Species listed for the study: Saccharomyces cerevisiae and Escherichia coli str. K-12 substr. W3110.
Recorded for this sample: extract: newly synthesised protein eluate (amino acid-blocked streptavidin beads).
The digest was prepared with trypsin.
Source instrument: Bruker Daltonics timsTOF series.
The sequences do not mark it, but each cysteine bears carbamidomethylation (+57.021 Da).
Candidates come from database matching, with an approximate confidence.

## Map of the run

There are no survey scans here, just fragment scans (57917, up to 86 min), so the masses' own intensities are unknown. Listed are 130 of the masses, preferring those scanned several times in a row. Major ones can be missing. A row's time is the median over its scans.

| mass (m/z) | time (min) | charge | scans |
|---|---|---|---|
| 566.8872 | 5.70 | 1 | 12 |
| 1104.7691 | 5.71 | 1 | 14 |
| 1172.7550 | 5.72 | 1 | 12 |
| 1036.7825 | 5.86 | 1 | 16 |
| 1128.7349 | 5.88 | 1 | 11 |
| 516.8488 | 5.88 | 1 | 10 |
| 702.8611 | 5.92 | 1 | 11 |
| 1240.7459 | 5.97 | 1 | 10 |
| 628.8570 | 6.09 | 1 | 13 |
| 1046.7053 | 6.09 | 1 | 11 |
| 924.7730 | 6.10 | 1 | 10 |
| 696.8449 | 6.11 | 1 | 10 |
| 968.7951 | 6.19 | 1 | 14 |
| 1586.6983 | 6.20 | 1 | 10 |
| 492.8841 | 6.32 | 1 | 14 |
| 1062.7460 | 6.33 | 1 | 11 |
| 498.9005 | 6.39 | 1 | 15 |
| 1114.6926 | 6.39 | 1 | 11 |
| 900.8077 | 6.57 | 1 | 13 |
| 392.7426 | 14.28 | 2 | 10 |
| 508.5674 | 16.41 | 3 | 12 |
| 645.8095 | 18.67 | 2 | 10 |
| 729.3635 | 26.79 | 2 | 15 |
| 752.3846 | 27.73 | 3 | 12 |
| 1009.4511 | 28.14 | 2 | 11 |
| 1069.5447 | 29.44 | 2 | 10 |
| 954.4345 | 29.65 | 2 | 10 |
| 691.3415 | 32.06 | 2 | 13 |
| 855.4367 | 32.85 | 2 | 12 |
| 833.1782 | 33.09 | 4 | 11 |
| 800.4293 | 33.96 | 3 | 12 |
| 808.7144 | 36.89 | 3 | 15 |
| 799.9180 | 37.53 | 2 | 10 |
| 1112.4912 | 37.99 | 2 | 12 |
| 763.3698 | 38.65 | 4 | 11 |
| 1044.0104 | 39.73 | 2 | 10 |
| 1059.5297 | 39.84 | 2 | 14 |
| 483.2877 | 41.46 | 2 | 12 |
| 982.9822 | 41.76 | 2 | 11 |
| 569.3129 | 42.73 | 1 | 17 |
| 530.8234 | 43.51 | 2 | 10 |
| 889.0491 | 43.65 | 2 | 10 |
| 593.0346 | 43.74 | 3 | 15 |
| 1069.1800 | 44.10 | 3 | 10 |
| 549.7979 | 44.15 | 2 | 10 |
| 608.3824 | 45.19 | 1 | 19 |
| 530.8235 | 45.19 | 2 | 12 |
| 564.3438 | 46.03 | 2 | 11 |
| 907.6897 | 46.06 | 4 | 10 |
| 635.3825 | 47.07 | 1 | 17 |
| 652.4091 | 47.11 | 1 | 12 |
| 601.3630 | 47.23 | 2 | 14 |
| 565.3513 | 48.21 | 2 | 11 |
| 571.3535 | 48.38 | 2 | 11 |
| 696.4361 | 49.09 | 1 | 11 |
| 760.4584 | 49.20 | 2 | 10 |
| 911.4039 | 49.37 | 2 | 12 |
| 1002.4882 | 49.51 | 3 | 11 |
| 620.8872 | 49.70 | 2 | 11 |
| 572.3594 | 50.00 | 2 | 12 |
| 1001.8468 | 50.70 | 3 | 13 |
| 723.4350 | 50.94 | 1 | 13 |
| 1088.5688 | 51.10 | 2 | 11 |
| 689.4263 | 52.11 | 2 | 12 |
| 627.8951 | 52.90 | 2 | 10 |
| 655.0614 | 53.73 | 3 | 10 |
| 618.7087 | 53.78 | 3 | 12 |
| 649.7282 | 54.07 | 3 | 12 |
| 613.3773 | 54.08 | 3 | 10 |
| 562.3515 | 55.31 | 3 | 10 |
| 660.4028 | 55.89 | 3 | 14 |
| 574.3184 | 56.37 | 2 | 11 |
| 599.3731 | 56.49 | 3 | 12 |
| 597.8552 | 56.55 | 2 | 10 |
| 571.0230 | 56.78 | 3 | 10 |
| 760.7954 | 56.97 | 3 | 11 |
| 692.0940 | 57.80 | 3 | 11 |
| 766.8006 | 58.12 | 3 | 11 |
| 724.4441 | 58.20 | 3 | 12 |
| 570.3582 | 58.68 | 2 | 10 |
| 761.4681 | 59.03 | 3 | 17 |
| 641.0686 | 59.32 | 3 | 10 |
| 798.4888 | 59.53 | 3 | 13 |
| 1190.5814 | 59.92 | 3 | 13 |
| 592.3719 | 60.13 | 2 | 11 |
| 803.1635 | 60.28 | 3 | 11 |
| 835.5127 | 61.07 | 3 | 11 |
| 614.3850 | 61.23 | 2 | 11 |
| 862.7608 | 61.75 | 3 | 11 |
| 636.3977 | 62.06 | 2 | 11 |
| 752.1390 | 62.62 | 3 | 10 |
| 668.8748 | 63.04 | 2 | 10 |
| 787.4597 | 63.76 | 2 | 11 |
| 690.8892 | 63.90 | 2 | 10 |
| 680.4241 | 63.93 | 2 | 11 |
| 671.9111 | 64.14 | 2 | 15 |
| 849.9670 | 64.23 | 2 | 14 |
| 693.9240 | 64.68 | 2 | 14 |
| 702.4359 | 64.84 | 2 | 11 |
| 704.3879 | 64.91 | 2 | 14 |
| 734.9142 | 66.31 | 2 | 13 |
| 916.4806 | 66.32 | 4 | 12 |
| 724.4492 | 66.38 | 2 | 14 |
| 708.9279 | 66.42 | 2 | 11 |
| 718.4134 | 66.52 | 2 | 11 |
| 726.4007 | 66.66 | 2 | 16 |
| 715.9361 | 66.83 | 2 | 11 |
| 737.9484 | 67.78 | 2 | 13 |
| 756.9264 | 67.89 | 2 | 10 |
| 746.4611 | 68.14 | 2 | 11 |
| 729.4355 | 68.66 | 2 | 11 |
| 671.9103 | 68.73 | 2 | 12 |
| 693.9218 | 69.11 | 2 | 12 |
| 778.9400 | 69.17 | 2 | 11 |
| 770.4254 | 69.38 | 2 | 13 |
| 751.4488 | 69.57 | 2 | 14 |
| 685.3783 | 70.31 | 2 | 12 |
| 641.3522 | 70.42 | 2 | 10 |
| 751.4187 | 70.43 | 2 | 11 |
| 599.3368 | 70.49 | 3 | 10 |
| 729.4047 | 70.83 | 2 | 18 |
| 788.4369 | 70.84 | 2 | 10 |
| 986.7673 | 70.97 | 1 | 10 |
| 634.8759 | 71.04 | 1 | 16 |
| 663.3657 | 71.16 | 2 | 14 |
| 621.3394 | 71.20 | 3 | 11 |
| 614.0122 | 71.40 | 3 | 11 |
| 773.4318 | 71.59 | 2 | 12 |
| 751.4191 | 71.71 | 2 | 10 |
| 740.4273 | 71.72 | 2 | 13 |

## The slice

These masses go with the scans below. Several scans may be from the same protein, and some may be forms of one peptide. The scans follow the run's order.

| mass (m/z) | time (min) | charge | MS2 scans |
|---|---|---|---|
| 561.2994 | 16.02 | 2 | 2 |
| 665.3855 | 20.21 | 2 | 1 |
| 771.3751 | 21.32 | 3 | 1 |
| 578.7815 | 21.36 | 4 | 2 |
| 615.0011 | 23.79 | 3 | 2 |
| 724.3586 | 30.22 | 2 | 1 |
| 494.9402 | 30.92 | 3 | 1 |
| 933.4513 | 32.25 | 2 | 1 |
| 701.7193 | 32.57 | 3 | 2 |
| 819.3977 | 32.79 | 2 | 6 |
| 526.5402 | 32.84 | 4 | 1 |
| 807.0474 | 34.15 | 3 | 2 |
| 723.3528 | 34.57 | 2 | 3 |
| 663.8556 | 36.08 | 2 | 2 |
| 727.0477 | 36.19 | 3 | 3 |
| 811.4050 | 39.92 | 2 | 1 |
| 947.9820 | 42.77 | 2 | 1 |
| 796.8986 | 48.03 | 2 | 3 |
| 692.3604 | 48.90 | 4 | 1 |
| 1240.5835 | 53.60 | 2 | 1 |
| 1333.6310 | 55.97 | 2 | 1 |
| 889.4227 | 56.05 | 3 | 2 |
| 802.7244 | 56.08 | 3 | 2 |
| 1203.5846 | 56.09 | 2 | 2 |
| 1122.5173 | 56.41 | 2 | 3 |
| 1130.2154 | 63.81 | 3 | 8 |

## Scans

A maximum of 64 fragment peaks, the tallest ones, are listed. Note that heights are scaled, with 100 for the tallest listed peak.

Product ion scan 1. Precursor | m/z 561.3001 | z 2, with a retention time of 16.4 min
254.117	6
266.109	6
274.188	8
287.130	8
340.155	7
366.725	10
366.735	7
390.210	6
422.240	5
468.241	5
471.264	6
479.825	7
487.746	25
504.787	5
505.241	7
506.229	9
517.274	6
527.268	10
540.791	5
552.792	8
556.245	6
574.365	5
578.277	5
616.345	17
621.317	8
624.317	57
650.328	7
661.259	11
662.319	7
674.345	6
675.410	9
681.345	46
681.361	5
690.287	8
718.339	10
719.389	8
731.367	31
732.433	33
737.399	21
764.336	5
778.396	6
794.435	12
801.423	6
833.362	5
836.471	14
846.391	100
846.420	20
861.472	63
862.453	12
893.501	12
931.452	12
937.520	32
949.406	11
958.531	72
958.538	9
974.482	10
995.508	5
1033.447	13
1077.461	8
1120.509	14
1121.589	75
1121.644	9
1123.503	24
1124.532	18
Proposed sequence: YPEGTKLTGR
Conf.: 0.99
Lower-ranked matches: nothing close
What each peak is:
y7++	366.73
y8-H2O++	422.24
y9-NH3++	471.26
parent-NH3++	552.79
y5	574.37
y6	675.41
y7	732.43
y8	861.47
y9	958.53
parent	1121.59
Likely interfering peptide: FKDDVNEVR, 2+, precursor 561.28. Ions: y2 274.19, y4 517.27, y6 731.37, y7 846.39, y8 974.48

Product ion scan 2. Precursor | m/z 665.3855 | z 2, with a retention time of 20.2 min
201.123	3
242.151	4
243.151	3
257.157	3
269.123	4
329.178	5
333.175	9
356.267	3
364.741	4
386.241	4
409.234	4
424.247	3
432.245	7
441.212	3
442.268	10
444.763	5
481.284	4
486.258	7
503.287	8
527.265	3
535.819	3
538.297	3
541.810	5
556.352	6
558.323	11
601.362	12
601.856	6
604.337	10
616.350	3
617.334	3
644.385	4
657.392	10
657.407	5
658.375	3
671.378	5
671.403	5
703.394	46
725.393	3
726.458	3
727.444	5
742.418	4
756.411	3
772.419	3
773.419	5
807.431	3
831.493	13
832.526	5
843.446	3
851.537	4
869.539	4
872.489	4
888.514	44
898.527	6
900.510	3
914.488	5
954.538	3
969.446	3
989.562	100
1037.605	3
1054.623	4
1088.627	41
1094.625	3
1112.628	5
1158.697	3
Proposed sequence: GAIVTGKVTAVDAK
Conf.: 0.99
Lower-ranked matches: nothing close
What each peak is:
y2-NH3	201.12
b3	242.15
y3	333.18
VTGK internal	386.24
b5-H2O	424.25
y4	432.25
b5	442.27
y9++	444.76
b6-H2O	481.28
y5-NH3	486.26
y5	503.29
y11-H2O++	535.82
y12++	601.36
y6	604.34
y7	703.39
b8	726.46
y8	831.49
y9	888.51
b10	898.53
y10	989.56
y11	1088.63
b12-H2O	1094.63
b12	1112.63

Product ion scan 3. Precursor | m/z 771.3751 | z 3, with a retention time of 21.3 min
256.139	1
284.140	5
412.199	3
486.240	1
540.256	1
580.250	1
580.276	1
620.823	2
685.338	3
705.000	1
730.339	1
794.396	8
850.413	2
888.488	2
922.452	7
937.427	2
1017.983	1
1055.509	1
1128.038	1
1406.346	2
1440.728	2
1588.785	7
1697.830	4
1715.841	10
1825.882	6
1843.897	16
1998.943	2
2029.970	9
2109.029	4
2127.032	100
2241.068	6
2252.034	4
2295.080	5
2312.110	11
Proposed sequence: ANPWQQFAETHNKGDRVEGK
Conf.: 0.99
Lower-ranked matches: nothing close
What each peak is:
PW internal	284.14
PWQ internal	412.20
PWQQ internal	540.26
b5-NH3	580.25
y11++	620.82
y12++	685.34
y14++	794.40
y8	888.49
y16++	922.45
y18-NH3++	1055.51
y13	1440.73
y15-H2O	1697.83
y15	1715.84
y16-H2O	1825.88
y16	1843.90
y17	2029.97
y18	2127.03
y19	2241.07
parent	2312.11

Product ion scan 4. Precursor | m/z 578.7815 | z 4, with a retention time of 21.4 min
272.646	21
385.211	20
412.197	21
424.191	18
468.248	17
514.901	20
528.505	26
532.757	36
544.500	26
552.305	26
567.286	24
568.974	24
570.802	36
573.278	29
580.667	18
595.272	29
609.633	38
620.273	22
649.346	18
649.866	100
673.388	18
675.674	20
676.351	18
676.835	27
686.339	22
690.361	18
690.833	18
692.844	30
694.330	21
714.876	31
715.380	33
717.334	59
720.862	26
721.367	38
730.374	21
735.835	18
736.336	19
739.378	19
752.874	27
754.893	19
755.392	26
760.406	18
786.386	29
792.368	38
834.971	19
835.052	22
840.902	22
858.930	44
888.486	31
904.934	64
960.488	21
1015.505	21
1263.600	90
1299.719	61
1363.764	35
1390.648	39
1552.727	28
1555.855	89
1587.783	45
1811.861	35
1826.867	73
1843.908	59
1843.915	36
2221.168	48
Proposed sequence: ANPWQQFAETHNKGDRVEGK
Conf.: 0.90
Lower-ranked matches: nothing close
What each peak is:
y12-NH3++	676.84
y6-NH3	686.34
y13++	720.86
y13++ iso1	721.37
y7	760.41
y8	888.49
y17++	1015.51
b13	1552.73
y14	1587.78
y16-NH3	1826.87
y16	1843.91

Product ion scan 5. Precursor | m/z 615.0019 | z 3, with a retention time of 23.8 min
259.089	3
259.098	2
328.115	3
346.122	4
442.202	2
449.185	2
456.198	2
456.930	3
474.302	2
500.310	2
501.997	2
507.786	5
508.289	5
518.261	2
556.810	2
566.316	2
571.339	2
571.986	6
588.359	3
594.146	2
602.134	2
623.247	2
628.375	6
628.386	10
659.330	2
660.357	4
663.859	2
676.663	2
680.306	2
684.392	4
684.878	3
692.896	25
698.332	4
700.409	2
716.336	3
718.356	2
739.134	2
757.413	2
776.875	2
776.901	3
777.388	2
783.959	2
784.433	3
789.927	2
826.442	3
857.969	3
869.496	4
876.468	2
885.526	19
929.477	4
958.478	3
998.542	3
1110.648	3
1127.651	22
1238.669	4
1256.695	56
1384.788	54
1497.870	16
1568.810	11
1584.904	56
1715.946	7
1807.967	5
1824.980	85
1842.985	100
Proposed sequence: EESLKEIETRPGSIVR
Conf.: 0.99
Lower-ranked matches: nothing close
What each peak is:
b2	259.09
b3-H2O	328.12
b3	346.12
y4	474.30
y9++	507.79
y9++ iso1	508.29
y15+++	571.99
y6	628.38
y12++	692.90
b6-H2O	698.33
b6	716.34
b14-NH3++	776.90
y8	885.53
b8	958.48
y10	1127.65
y11-H2O	1238.67
y11	1256.70
y12	1384.79
y13	1497.87
y14	1584.90
parent	1842.99

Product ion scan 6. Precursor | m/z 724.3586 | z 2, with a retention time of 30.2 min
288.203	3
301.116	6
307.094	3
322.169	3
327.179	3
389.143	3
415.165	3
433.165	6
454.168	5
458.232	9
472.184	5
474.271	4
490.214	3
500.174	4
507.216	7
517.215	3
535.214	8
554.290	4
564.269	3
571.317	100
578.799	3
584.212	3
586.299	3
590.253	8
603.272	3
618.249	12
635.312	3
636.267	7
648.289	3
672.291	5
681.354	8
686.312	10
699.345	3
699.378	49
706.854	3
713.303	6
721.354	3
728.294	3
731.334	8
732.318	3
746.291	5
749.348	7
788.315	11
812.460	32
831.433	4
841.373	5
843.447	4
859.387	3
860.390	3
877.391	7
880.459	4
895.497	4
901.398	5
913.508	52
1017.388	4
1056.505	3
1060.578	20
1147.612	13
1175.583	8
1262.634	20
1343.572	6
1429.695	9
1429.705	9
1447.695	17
Proposed sequence: GQDSFTIQPGERI
Conf.: 0.99
Lower-ranked matches: nothing close
What each peak is:
y2	288.20
b3	301.12
y4	474.27
a5	507.22
b5	535.21
y5-NH3	554.29
y5	571.32
b6-H2O	618.25
b6	636.27
y6	699.38
a7	721.35
b7-H2O	731.33
b7-NH3	732.32
b7	749.35
y7	812.46
b8-H2O	859.39
y8-H2O	895.50
y8	913.51
y9	1060.58
y10	1147.61
y11	1262.63

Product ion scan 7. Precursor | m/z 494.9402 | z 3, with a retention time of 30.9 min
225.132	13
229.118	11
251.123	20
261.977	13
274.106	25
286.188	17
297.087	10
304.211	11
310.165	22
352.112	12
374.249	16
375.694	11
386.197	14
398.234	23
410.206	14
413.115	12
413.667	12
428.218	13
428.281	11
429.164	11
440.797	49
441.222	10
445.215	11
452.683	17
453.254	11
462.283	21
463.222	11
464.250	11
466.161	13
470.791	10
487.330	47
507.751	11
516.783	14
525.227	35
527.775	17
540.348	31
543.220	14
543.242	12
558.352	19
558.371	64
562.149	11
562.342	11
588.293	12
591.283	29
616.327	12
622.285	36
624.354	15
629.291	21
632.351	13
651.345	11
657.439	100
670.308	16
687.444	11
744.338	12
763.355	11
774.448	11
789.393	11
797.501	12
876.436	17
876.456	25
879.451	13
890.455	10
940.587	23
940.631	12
Proposed sequence: QLGEDPWVAIAKR
Conf.: 0.99
Lower-ranked matches: nothing close
What each peak is:
y2-NH3	286.19
y3	374.25
b4-H2O	410.21
b4	428.22
y8-NH3++	462.28
y8++	470.79
y4	487.33
b5-H2O	525.23
b5	543.24
y5	558.37
b6-H2O	622.29
y6	657.44
y8	940.59

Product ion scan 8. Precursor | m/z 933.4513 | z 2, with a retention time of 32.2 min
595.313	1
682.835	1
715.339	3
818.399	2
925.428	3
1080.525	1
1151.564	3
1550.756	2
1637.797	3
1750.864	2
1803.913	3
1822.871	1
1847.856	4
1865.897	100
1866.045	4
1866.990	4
Proposed sequence: DISWNVAGEEAVREYK
Conf.: 0.90
Lower-ranked matches: nothing close
What each peak is:
y4	595.31
y12++	682.84
b6	715.34
y9	1080.53
y10	1151.56
y13	1550.76
y14	1637.80
y15	1750.86
parent	1865.90

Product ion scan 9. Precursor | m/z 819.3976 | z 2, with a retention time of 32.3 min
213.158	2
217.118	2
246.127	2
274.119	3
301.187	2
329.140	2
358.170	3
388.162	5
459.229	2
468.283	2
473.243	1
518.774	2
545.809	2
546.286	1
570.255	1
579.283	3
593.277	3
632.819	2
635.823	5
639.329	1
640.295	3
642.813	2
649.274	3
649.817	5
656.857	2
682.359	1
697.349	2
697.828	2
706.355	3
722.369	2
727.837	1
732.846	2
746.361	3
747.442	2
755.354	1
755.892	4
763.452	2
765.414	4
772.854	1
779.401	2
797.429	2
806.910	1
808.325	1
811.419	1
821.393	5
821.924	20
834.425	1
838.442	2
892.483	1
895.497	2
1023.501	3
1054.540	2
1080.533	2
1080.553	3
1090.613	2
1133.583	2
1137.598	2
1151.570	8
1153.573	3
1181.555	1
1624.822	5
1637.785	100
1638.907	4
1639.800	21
Proposed sequence: SWNVAGEEAVREYK
Conf.: 0.90
Lower-ranked matches: nothing close
What each peak is:
a2	246.13
b2	274.12
b3	388.16
y9	1080.53
y10	1151.57
parent	1637.79

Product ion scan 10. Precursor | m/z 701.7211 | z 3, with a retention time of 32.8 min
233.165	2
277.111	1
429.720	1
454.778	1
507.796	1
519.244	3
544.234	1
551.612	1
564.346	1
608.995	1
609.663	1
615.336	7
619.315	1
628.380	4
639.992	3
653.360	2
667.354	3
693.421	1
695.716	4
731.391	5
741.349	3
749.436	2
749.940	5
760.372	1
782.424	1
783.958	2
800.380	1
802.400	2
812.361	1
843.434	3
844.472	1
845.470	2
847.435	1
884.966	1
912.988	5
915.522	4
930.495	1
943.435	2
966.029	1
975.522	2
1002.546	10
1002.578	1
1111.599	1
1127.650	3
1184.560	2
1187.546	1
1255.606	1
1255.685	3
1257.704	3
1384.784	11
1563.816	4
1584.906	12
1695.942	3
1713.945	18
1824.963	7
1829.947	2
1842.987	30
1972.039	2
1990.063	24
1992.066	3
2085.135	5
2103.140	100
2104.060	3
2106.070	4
Compared with scan 5, this peptide measures about 260.16 Da heavier. Shared peaks include scan 5's y6, y10, y12 and y14. Shifted by that mass: that scan's b2 to 519.24 (b4 here).
Proposed sequence: LFEESLKEIETRPGSIVR
Conf.: 0.99
Lower-ranked matches: nothing close
What each peak is:
a2	233.17
b4	519.24
y6	628.38
parent-H2O+++	695.72
y13++	749.44
y14-H2O++	783.96
y16-H2O++	912.99
y10	1127.65
y12	1384.78
y14	1584.91
y15-H2O	1695.94
y15	1713.95
y16-H2O	1824.96
b16	1829.95
y16	1842.99
y17-H2O	1972.04
y17	1990.06
parent	2103.14

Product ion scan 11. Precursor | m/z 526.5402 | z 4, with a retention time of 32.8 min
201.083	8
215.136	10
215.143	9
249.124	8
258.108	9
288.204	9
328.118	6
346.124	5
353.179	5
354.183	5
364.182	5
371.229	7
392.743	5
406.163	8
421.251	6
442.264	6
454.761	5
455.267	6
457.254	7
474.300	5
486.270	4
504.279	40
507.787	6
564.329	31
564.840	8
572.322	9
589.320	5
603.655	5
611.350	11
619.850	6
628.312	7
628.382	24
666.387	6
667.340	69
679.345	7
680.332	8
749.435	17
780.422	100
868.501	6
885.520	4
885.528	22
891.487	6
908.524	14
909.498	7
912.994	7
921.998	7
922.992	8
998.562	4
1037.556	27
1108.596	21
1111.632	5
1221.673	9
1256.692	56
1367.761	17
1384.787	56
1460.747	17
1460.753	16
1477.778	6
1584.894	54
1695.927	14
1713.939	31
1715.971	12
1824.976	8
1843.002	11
The same neutral mass as scan 10, at another charge and at about the same time. Recurring here: that scan's y6, y12, y13++, y14, y15 and y16.
Proposed sequence: LFEESLKEIETRPGSIVR
Conf.: 0.99
Lower-ranked matches: nothing close
What each peak is:
EES internal	346.12
LKE internal	371.23
y7++	392.74
FEE internal	406.16
y4	474.30
y9++	507.79
y10++	564.33
y6-NH3	611.35
y11-H2O++	619.85
y6	628.38
y13++	749.44
y8-NH3	868.50
y8	885.53
y16-H2O++	912.99
y16++	922.00
y11	1256.69
y12-NH3	1367.76
y12	1384.79
y14	1584.89
y15-H2O	1695.93
y15	1713.94
y16-H2O	1824.98
y16	1843.00

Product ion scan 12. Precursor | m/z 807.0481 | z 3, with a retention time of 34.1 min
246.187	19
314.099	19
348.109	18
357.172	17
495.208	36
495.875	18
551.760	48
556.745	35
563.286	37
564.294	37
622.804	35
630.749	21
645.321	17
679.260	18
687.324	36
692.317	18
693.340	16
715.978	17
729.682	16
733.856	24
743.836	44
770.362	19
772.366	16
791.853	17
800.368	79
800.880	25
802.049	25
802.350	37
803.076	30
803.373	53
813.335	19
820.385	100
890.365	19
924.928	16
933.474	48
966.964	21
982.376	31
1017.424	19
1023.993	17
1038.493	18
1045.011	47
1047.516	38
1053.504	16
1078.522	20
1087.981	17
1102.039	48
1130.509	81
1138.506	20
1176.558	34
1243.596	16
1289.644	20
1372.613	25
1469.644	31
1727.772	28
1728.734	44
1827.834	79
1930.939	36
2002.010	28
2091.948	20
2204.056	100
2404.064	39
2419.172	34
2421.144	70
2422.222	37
Proposed sequence: SENSAERDQLLENLQEGMEVK
Conf.: 0.99
Lower-ranked matches: nothing close
What each peak is:
b3-NH3	314.10
b10-H2O++	556.75
y5	563.29
y11++	645.32
y6	692.32
y12-NH3++	693.34
b13++	743.84
y7-NH3	803.37
y7	820.39
y8	933.47
b9	1017.42
y18++	1045.01
y9	1047.52
y19++	1102.04
b10	1130.51
y10	1176.56
b11	1243.60
y11	1289.64
b12	1372.61
b13-NH3	1469.64
y16	1930.94
y17	2002.01

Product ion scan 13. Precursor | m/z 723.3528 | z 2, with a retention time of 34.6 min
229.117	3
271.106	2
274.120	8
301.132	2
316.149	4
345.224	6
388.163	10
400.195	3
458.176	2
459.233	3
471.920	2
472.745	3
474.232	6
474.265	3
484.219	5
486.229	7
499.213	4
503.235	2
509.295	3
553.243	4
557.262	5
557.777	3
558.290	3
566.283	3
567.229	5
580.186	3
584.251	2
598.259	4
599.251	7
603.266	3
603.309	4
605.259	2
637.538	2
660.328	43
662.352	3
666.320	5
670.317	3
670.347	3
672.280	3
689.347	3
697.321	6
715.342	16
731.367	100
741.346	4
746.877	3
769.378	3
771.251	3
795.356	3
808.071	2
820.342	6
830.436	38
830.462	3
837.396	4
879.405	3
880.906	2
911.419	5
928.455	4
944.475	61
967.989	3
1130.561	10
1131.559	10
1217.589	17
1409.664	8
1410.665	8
Relative to scan 8, the neutral mass is about 420.20 Da lighter. Shared peaks include that scan's b6. Moved by the same mass, divided by the ion's charge: that scan's y9 to 660.33 (y6 here), y10 to 731.37 (y7 here), y12++ to 472.75 (y9++ here), y13 to 1130.56 (y10 here), y14 to 1217.59 (y11 here).
Proposed sequence: DISWNVAGEEAVR
Conf.: 0.99
Lower-ranked matches: nothing close
What each peak is:
b2	229.12
SW internal	274.12
b3	316.15
y3	345.22
SWN internal	388.16
WNV internal	400.20
y9++	472.75
y4	474.27
b4-H2O	484.22
y10-NH3++	557.26
b5-H2O	598.26
b5-NH3	599.25
y5	603.31
y6	660.33
b6-H2O	697.32
b6	715.34
y7	731.37
y8	830.44
y9	944.48
y10	1130.56
y10 iso1	1131.56
y11	1217.59

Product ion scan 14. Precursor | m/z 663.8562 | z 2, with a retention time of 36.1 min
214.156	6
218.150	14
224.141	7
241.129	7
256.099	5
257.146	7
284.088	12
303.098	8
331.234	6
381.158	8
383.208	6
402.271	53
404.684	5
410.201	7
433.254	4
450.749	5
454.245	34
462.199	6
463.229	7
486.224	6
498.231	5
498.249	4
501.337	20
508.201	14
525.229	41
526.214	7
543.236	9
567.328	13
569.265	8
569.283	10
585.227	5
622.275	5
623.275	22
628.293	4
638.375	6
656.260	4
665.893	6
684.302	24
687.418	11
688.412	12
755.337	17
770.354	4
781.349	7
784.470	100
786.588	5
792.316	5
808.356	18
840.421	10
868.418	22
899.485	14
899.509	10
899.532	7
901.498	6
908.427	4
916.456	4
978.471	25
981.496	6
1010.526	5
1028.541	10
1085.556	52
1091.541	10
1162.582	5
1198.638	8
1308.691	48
Against scan 7, the neutral mass is about 156.10 Da lighter. Shared peaks include scan 7's b5. Moved by the same mass: that scan's y3 to 218.15 (y2 here), y4 to 331.23 (y3 here), y5 to 402.27 (y4 here), y6 to 501.34 (y5 here), y8 to 784.47 (y7 here).
Proposed sequence: QLGEDPWVAIAK
Conf.: 0.99
Lower-ranked matches: nothing close
What each peak is:
a2	214.16
y2	218.15
b2-H2O	224.14
y3	331.23
PWV internal	383.21
y4	402.27
b4-H2O	410.20
PWVA internal	454.25
DPWV internal	498.23
y5	501.34
b5-H2O	525.23
b5-NH3	526.21
b5	543.24
PWVAI internal	567.33
b6-H2O	622.28
b6-NH3	623.28
y6	687.42
y7	784.47
b7-H2O	808.36
y8	899.51
b8-NH3	908.43
b9-H2O	978.47
y9-H2O	1010.53
y9	1028.54
y10	1085.56
b10-H2O	1091.54
b11-H2O	1162.58
y11	1198.64

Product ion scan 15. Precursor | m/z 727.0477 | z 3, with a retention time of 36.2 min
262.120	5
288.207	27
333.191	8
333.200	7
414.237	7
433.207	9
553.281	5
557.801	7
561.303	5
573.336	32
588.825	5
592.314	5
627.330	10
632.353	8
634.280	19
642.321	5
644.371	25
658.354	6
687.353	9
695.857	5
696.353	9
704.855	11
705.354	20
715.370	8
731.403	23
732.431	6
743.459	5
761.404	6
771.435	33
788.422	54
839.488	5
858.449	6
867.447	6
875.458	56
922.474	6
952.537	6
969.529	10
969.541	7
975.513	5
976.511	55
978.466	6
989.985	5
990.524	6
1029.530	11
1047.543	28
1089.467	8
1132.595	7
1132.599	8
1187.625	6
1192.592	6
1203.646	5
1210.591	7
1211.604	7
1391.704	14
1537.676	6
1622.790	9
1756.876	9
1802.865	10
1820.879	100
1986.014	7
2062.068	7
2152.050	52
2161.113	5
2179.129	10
Proposed sequence: VGKEFPLPTYATSGSAGLDLR
Conf.: 0.99
Lower-ranked matches: nothing close
What each peak is:
y2	288.21
b4	414.24
PTYA internal	433.21
b10-H2O++	557.80
b5	561.30
y5	573.34
y6	644.37
b6	658.35
b13-H2O++	687.35
y14-H2O++	695.86
b13++	696.35
y14++	704.86
y7	731.40
y15++	761.40
b7	771.44
y8	788.42
y9-NH3	858.45
y9	875.46
b9	969.54
y10	976.51
y11-H2O	1029.53
y11	1047.54
b10	1132.60
y12-H2O	1192.59
b11	1203.65
y12	1210.59
y12 iso1	1211.60
b13	1391.70
y20-H2O	2062.07
parent	2179.13

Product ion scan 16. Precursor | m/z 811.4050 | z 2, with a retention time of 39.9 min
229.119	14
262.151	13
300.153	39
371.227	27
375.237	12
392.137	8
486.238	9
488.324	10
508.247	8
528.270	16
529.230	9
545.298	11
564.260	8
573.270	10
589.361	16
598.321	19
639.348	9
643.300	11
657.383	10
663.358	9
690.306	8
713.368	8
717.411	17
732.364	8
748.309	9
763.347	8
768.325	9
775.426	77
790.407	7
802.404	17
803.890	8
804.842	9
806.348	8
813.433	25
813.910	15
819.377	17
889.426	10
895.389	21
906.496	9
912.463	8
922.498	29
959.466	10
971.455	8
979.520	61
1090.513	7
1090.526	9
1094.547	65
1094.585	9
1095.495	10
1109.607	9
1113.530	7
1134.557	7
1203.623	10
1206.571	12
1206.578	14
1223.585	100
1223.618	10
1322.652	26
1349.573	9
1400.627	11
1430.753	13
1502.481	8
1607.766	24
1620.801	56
Proposed sequence: LDAVEDGFGETLLSR
Conf.: 0.99
Lower-ranked matches: nothing close
What each peak is:
b2	229.12
y2	262.15
b3	300.15
y3	375.24
y4	488.32
b5	528.27
y5	589.36
b6	643.30
y7	775.43
parent-H2O++	802.40
y8	922.50
y9	979.52
y10	1094.55
y11-NH3	1206.57
y11	1223.59
y12	1322.65

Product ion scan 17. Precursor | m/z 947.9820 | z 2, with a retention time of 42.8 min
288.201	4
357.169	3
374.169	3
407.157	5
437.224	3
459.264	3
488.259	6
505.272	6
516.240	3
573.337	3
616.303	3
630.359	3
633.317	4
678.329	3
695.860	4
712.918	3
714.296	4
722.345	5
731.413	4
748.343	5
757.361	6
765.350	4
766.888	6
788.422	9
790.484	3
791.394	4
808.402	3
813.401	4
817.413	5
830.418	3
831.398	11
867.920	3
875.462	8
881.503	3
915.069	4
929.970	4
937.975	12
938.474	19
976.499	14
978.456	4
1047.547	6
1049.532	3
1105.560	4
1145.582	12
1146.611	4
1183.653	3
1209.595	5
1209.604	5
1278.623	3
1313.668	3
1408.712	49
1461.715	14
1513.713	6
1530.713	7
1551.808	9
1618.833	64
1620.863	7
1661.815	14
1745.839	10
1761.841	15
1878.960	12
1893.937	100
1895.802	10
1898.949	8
Compared with scan 15, the neutral mass is about 284.17 Da lighter. Recurring here: scan 15's y2, y5, y7, y8, y9, y10 and y11.
Proposed sequence: EFPLPTYATSGSAGLDLR
Conf.: 0.99
Lower-ranked matches: nothing close
What each peak is:
y2	288.20
b3	374.17
y5	573.34
y14-H2O++	695.86
y7	731.41
y8	788.42
b7-H2O	830.42
y9	875.46
y10	976.50
y11	1047.55
y14	1408.71
y16	1618.83

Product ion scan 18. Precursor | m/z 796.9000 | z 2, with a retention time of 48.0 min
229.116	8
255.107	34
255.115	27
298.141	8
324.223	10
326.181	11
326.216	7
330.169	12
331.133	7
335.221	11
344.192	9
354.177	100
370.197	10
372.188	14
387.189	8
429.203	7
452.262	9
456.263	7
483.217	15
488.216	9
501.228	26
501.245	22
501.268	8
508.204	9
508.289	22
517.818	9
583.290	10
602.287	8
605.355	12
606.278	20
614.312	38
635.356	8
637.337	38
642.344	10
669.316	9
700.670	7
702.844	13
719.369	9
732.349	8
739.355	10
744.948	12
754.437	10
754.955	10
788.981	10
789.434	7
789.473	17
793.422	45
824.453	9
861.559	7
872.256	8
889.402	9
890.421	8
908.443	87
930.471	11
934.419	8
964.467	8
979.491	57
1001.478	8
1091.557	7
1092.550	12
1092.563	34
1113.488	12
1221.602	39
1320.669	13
Proposed sequence: (carb)-GATVELADGVEGYLR
Conf.: 0.85
Lower-ranked matches: another sequence or form (0.15)
What each peak is:
VE internal	229.12
b3-H2O	255.11
a4	344.19
b4-H2O	354.18
b4	372.19
b5-H2O	483.22
b5	501.23
y4	508.29
b6	614.31
y5	637.34
y13-NH3++	702.84
y6-NH3	719.37
y7	793.42
y8-H2O	890.42
y8	908.44
y9	979.49
y10	1092.56
y11	1221.60
y12	1320.67

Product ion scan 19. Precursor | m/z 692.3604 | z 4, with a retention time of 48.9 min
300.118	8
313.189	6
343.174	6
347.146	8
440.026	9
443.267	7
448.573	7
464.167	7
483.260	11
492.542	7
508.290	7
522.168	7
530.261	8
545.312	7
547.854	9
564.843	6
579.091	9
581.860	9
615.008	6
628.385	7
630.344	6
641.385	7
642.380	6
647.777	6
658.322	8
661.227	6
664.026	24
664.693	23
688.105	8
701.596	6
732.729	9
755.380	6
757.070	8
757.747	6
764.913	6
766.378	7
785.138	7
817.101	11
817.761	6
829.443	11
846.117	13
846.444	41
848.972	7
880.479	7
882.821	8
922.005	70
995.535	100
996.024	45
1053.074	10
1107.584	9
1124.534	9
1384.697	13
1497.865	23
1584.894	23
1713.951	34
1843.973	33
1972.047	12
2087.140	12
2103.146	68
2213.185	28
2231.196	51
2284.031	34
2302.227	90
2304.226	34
Compared with scan 10, this peptide measures about 663.27 Da heavier. Recurring here: scan 10's y6, y14 and y15.
Proposed sequence: TESFAQLFEESLKEIETRPGSIVR
Conf.: 0.99
Lower-ranked matches: nothing close
What each peak is:
b3-H2O	300.12
AQL internal	313.19
y8++	443.27
y16+++	615.01
y6	628.39
y17+++	664.03
parent-NH3++++	688.11
y21+++	817.10
y22+++	846.12
y15-NH3++	848.97
y16++	922.01
y17++	995.54
y19-NH3++	1107.58
y13	1497.87
y14	1584.89
y15	1713.95
y17-H2O	1972.05
y18	2103.15
y19-H2O	2213.19
y19	2231.20
y20	2302.23

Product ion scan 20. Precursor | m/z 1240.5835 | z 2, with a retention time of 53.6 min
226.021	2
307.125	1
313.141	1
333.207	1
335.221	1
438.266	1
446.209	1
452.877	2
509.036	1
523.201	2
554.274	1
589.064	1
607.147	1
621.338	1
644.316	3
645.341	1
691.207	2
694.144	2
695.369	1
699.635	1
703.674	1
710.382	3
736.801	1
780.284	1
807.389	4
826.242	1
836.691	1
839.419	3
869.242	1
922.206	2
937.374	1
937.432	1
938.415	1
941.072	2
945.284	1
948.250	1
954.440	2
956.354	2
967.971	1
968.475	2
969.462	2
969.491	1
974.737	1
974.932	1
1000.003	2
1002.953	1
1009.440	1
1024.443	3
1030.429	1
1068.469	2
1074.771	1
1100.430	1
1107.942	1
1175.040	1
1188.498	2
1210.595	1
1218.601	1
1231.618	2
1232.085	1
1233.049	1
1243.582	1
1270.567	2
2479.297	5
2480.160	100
Proposed sequence: VTNLTDYGCFVEIEEGVEGLVH
Conf.: 0.90
Lower-ranked matches: nothing close
What each peak is:
b6	644.32
y7	710.38
b7	807.39
y8	839.42
y9	968.48
b9	1024.44
y11	1210.60
parent-NH3++	1232.09
b11	1270.57
parent	2480.16

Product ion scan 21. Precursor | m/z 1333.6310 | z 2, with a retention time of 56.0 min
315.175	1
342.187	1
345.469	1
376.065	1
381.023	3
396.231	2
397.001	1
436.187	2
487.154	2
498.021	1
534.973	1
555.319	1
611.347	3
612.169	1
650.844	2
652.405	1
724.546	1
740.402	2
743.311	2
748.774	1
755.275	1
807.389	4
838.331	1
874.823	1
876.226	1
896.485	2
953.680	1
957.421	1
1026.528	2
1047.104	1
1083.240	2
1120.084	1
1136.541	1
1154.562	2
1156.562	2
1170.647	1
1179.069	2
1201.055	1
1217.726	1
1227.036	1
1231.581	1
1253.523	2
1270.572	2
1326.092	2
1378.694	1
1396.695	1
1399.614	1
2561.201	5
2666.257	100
Against scan 20, this peptide measures about 186.10 Da heavier. Shared peaks include scan 20's b7 and b11. Moved by the same mass: scan 20's y7 to 896.49 (y9 here), y9 to 1154.56 (y11 here), y11 to 1396.70 (y13 here).
Proposed sequence: VTNLTDYGCFVEIEEGVEGLVHVS
Conf.: 0.90
Lower-ranked matches: nothing close
What each peak is:
y6	611.35
y7	740.40
b7	807.39
y9	896.49
y11-H2O	1136.54
y11	1154.56
b22++	1231.58
b11	1270.57
y13-H2O	1378.69
y13	1396.70
b12	1399.61
b23	2561.20
parent	2666.26

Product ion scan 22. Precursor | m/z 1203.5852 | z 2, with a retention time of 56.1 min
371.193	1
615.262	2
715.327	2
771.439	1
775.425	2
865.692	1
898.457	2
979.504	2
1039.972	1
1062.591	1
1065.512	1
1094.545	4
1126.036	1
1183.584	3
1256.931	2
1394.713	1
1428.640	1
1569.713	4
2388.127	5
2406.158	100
Relative to scan 16, this peptide measures about 784.36 Da heavier. Shared peaks include scan 16's y7, y9 and y10.
Proposed sequence: VGDEVDVALDAVEDGFGETLLSR
Conf.: 0.90
Lower-ranked matches: nothing close
What each peak is:
b6	615.26
y7	775.43
b9	898.46
y9	979.50
y10	1094.55
b12	1183.58
parent	2406.16

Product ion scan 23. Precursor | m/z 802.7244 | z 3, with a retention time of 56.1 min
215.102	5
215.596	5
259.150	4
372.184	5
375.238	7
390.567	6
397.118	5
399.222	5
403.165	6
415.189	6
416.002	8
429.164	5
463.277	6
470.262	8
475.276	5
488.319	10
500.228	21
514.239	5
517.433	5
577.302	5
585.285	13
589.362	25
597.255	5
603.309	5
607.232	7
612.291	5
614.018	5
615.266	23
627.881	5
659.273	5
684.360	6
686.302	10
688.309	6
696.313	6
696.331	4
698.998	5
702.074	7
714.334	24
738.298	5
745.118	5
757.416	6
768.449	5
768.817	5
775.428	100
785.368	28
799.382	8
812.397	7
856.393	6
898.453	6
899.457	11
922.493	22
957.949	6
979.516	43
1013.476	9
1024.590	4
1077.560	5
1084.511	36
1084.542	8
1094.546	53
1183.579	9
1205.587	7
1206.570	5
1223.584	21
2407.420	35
The same neutral mass as scan 22, in a different charge state and at about the same time. Recurring here: that scan's b6, b9, b12, y7, y9 and y10.
Proposed sequence: VGDEVDVALDAVEDGFGETLLSR
Conf.: 0.99
Lower-ranked matches: nothing close
What each peak is:
VD internal	215.10
y3	375.24
DVAL internal	399.22
y4	488.32
b5	500.23
y5	589.36
b6-H2O	597.26
y11++	612.29
b6	615.27
b7-H2O	696.31
b7	714.33
y7-H2O	757.42
y7	775.43
b8	785.37
b9	898.45
y8	922.49
y9	979.52
b10	1013.48
b11	1084.51
y10	1094.55
b12	1183.58
y11-H2O	1205.59
y11-NH3	1206.57
y11	1223.58

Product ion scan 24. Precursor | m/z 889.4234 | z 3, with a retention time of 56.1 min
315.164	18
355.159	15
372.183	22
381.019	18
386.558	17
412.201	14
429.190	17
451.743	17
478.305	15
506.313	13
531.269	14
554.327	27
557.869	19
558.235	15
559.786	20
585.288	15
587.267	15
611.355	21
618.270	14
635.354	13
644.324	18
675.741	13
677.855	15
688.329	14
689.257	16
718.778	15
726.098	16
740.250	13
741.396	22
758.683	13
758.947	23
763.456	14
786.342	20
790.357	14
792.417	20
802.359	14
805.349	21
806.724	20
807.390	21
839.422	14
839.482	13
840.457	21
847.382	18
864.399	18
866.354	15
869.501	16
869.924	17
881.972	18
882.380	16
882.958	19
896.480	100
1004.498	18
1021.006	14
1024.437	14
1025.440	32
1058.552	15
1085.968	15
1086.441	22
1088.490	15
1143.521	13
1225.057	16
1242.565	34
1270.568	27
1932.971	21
The same neutral mass as scan 21, at another charge and at about the same time. The peaks in common include scan 21's b7, b11, y6 and y9.
Proposed sequence: VTNLTDYGCFVEIEEGVEGLVHVS
Conf.: 0.90
Lower-ranked matches: nothing close
What each peak is:
b3	315.16
y5	554.33
y6	611.36
b6	644.32
b7-NH3	790.36
b7	807.39
b8-NH3	847.38
b8	864.40
y9	896.48
b9	1024.44
y22-NH3++	1225.06
b11	1270.57

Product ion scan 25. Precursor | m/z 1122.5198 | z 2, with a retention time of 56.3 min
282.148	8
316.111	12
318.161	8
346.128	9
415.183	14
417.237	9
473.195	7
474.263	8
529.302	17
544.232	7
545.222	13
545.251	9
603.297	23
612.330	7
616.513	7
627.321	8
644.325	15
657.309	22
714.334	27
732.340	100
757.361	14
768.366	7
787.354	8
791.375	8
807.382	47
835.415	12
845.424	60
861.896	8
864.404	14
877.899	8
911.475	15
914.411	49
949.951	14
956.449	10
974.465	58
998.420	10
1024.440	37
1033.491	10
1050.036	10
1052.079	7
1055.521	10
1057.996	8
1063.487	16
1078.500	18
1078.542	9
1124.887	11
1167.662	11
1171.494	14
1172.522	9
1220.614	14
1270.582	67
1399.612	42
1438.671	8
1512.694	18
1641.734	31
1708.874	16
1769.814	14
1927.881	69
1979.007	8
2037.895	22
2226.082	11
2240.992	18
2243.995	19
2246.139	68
Relative to scan 20, this peptide measures about 236.13 Da lighter. Shared peaks include scan 20's b6, b7, b9 and b11. Shifted by that mass: scan 20's y7 to 474.26 (y5 here), y8 to 603.30 (y6 here), y9 to 732.34 (y7 here), y11 to 974.47 (y9 here).
Proposed sequence: VTNLTDYGCFVEIEEGVEGL
Conf.: 0.99
Lower-ranked matches: nothing close
What each peak is:
EEG internal	316.11
y3	318.16
EEGV internal	415.18
y4	417.24
y5	474.26
b5	529.30
y6	603.30
b6	644.33
y7-H2O	714.33
y7	732.34
b7	807.38
y8	845.42
b8	864.40
y9-H2O	956.45
y9	974.47
b9	1024.44
y10-H2O	1055.52
b10	1171.49
y11	1220.61
b11	1270.58
b12	1399.61
b13	1512.69
b14	1641.73
b18-H2O	2037.90

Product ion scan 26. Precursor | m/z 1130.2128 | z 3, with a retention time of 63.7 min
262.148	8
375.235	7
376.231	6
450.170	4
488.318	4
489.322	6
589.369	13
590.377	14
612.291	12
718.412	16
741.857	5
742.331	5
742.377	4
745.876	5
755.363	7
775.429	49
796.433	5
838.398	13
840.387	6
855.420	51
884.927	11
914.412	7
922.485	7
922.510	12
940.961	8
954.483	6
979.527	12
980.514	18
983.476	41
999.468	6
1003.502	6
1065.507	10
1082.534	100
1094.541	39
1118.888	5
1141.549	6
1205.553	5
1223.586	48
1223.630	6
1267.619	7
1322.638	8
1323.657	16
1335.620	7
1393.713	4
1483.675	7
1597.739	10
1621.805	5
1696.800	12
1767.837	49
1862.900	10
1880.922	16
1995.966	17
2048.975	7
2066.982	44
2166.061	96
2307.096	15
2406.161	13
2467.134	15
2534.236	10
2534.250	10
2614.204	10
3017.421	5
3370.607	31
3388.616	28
Against scan 22, this peptide measures about 982.46 Da heavier. Shared peaks include scan 22's y7 and y10. Shifted by that mass: that scan's b6 to 1597.74 (b15 here), b9 to 1880.92 (b18 here), b12 to 2166.06 (b21 here).
Proposed sequence: NAQGELEIQVGDEVDVALDAVEDGFGETLLSR
Conf.: 0.99
Lower-ranked matches: nothing close
What each peak is:
y2	262.15
y3	375.24
y4	488.32
y5	589.37
y11++	612.29
y6	718.41
b7	742.33
y7	775.43
b8-NH3	838.40
b8	855.42
y8	922.51
y9	979.53
b9	983.48
y19++	1003.50
b10-NH3	1065.51
b10	1082.53
y10	1094.54
y11	1223.59
y24++	1267.62
y12	1322.64
y13	1393.71
b15	1597.74
y15	1621.81
b16	1696.80
b17	1767.84
b18-H2O	1862.90
b18	1880.92
b19	1995.97
b20-H2O	2048.98
b20	2066.98
b21	2166.06
y22	2307.10
y23	2406.16
b24	2467.13
y24	2534.24
b25	2614.20
parent	3388.62

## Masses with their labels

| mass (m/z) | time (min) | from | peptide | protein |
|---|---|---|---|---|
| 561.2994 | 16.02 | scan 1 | YPEGTKLTGR | rpsA |
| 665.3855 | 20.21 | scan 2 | GAIVTGKVTAVDAK | rpsA |
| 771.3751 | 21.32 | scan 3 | ANPWQQFAETHNKGDRVEGK | rpsA |
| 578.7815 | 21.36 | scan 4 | ANPWQQFAETHNKGDRVEGK | rpsA |
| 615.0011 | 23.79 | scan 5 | EESLKEIETRPGSIVR | rpsA |
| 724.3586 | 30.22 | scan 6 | GQDSFTIQPGERI | dut |
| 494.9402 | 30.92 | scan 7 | QLGEDPWVAIAKR | rpsA |
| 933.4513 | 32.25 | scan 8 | DISWNVAGEEAVREYK | rpsA |
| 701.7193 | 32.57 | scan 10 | LFEESLKEIETRPGSIVR | rpsA |
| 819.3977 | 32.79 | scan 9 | SWNVAGEEAVREYK | rpsA |
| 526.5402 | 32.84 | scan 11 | LFEESLKEIETRPGSIVR | rpsA |
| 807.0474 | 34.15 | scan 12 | SENSAERDQLLENLQEGMEVK | rpsA |
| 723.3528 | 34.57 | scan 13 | DISWNVAGEEAVR | rpsA |
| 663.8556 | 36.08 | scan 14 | QLGEDPWVAIAK | rpsA |
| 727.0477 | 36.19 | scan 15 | VGKEFPLPTYATSGSAGLDLR | dut |
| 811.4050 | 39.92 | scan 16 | LDAVEDGFGETLLSR | rpsA |
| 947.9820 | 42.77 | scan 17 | EFPLPTYATSGSAGLDLR | dut |
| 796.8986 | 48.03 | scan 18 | (carb)-GATVELADGVEGYLR | rpsA |
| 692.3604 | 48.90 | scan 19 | TESFAQLFEESLKEIETRPGSIVR | rpsA |
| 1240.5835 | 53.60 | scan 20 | VTNLTDYGCFVEIEEGVEGLVH | rpsA |
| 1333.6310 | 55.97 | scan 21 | VTNLTDYGCFVEIEEGVEGLVHVS | rpsA |
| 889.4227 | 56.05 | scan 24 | VTNLTDYGCFVEIEEGVEGLVHVS | rpsA |
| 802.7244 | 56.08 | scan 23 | VGDEVDVALDAVEDGFGETLLSR | rpsA |
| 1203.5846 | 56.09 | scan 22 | VGDEVDVALDAVEDGFGETLLSR | rpsA |
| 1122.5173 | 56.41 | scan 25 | VTNLTDYGCFVEIEEGVEGL | rpsA |
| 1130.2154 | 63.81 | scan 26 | NAQGELEIQVGDEVDVALDAVEDGFGETLLSR | rpsA |

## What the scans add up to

- Scans 1, 2, 3, 4, 5, 7, 8, 9, 10, 11, 12, 13, 14, 16, 18, 19, 20, 21, 22, 23, 24, 25 and 26: 19 peptides of Small ribosomal subunit protein bS1 (rpsA, P0AG69). These scans cover residues 2-25, 55-86, 176-196, 261-307, 351-370, 395-410 and 451-479 of its 557 residues.
- Scans 6, 15 and 17: 3 peptides of Deoxyuridine 5'-triphosphate nucleotidohydrolase (dut, P64007). These scans cover residues 14-34 and 105-117 of its 152 residues.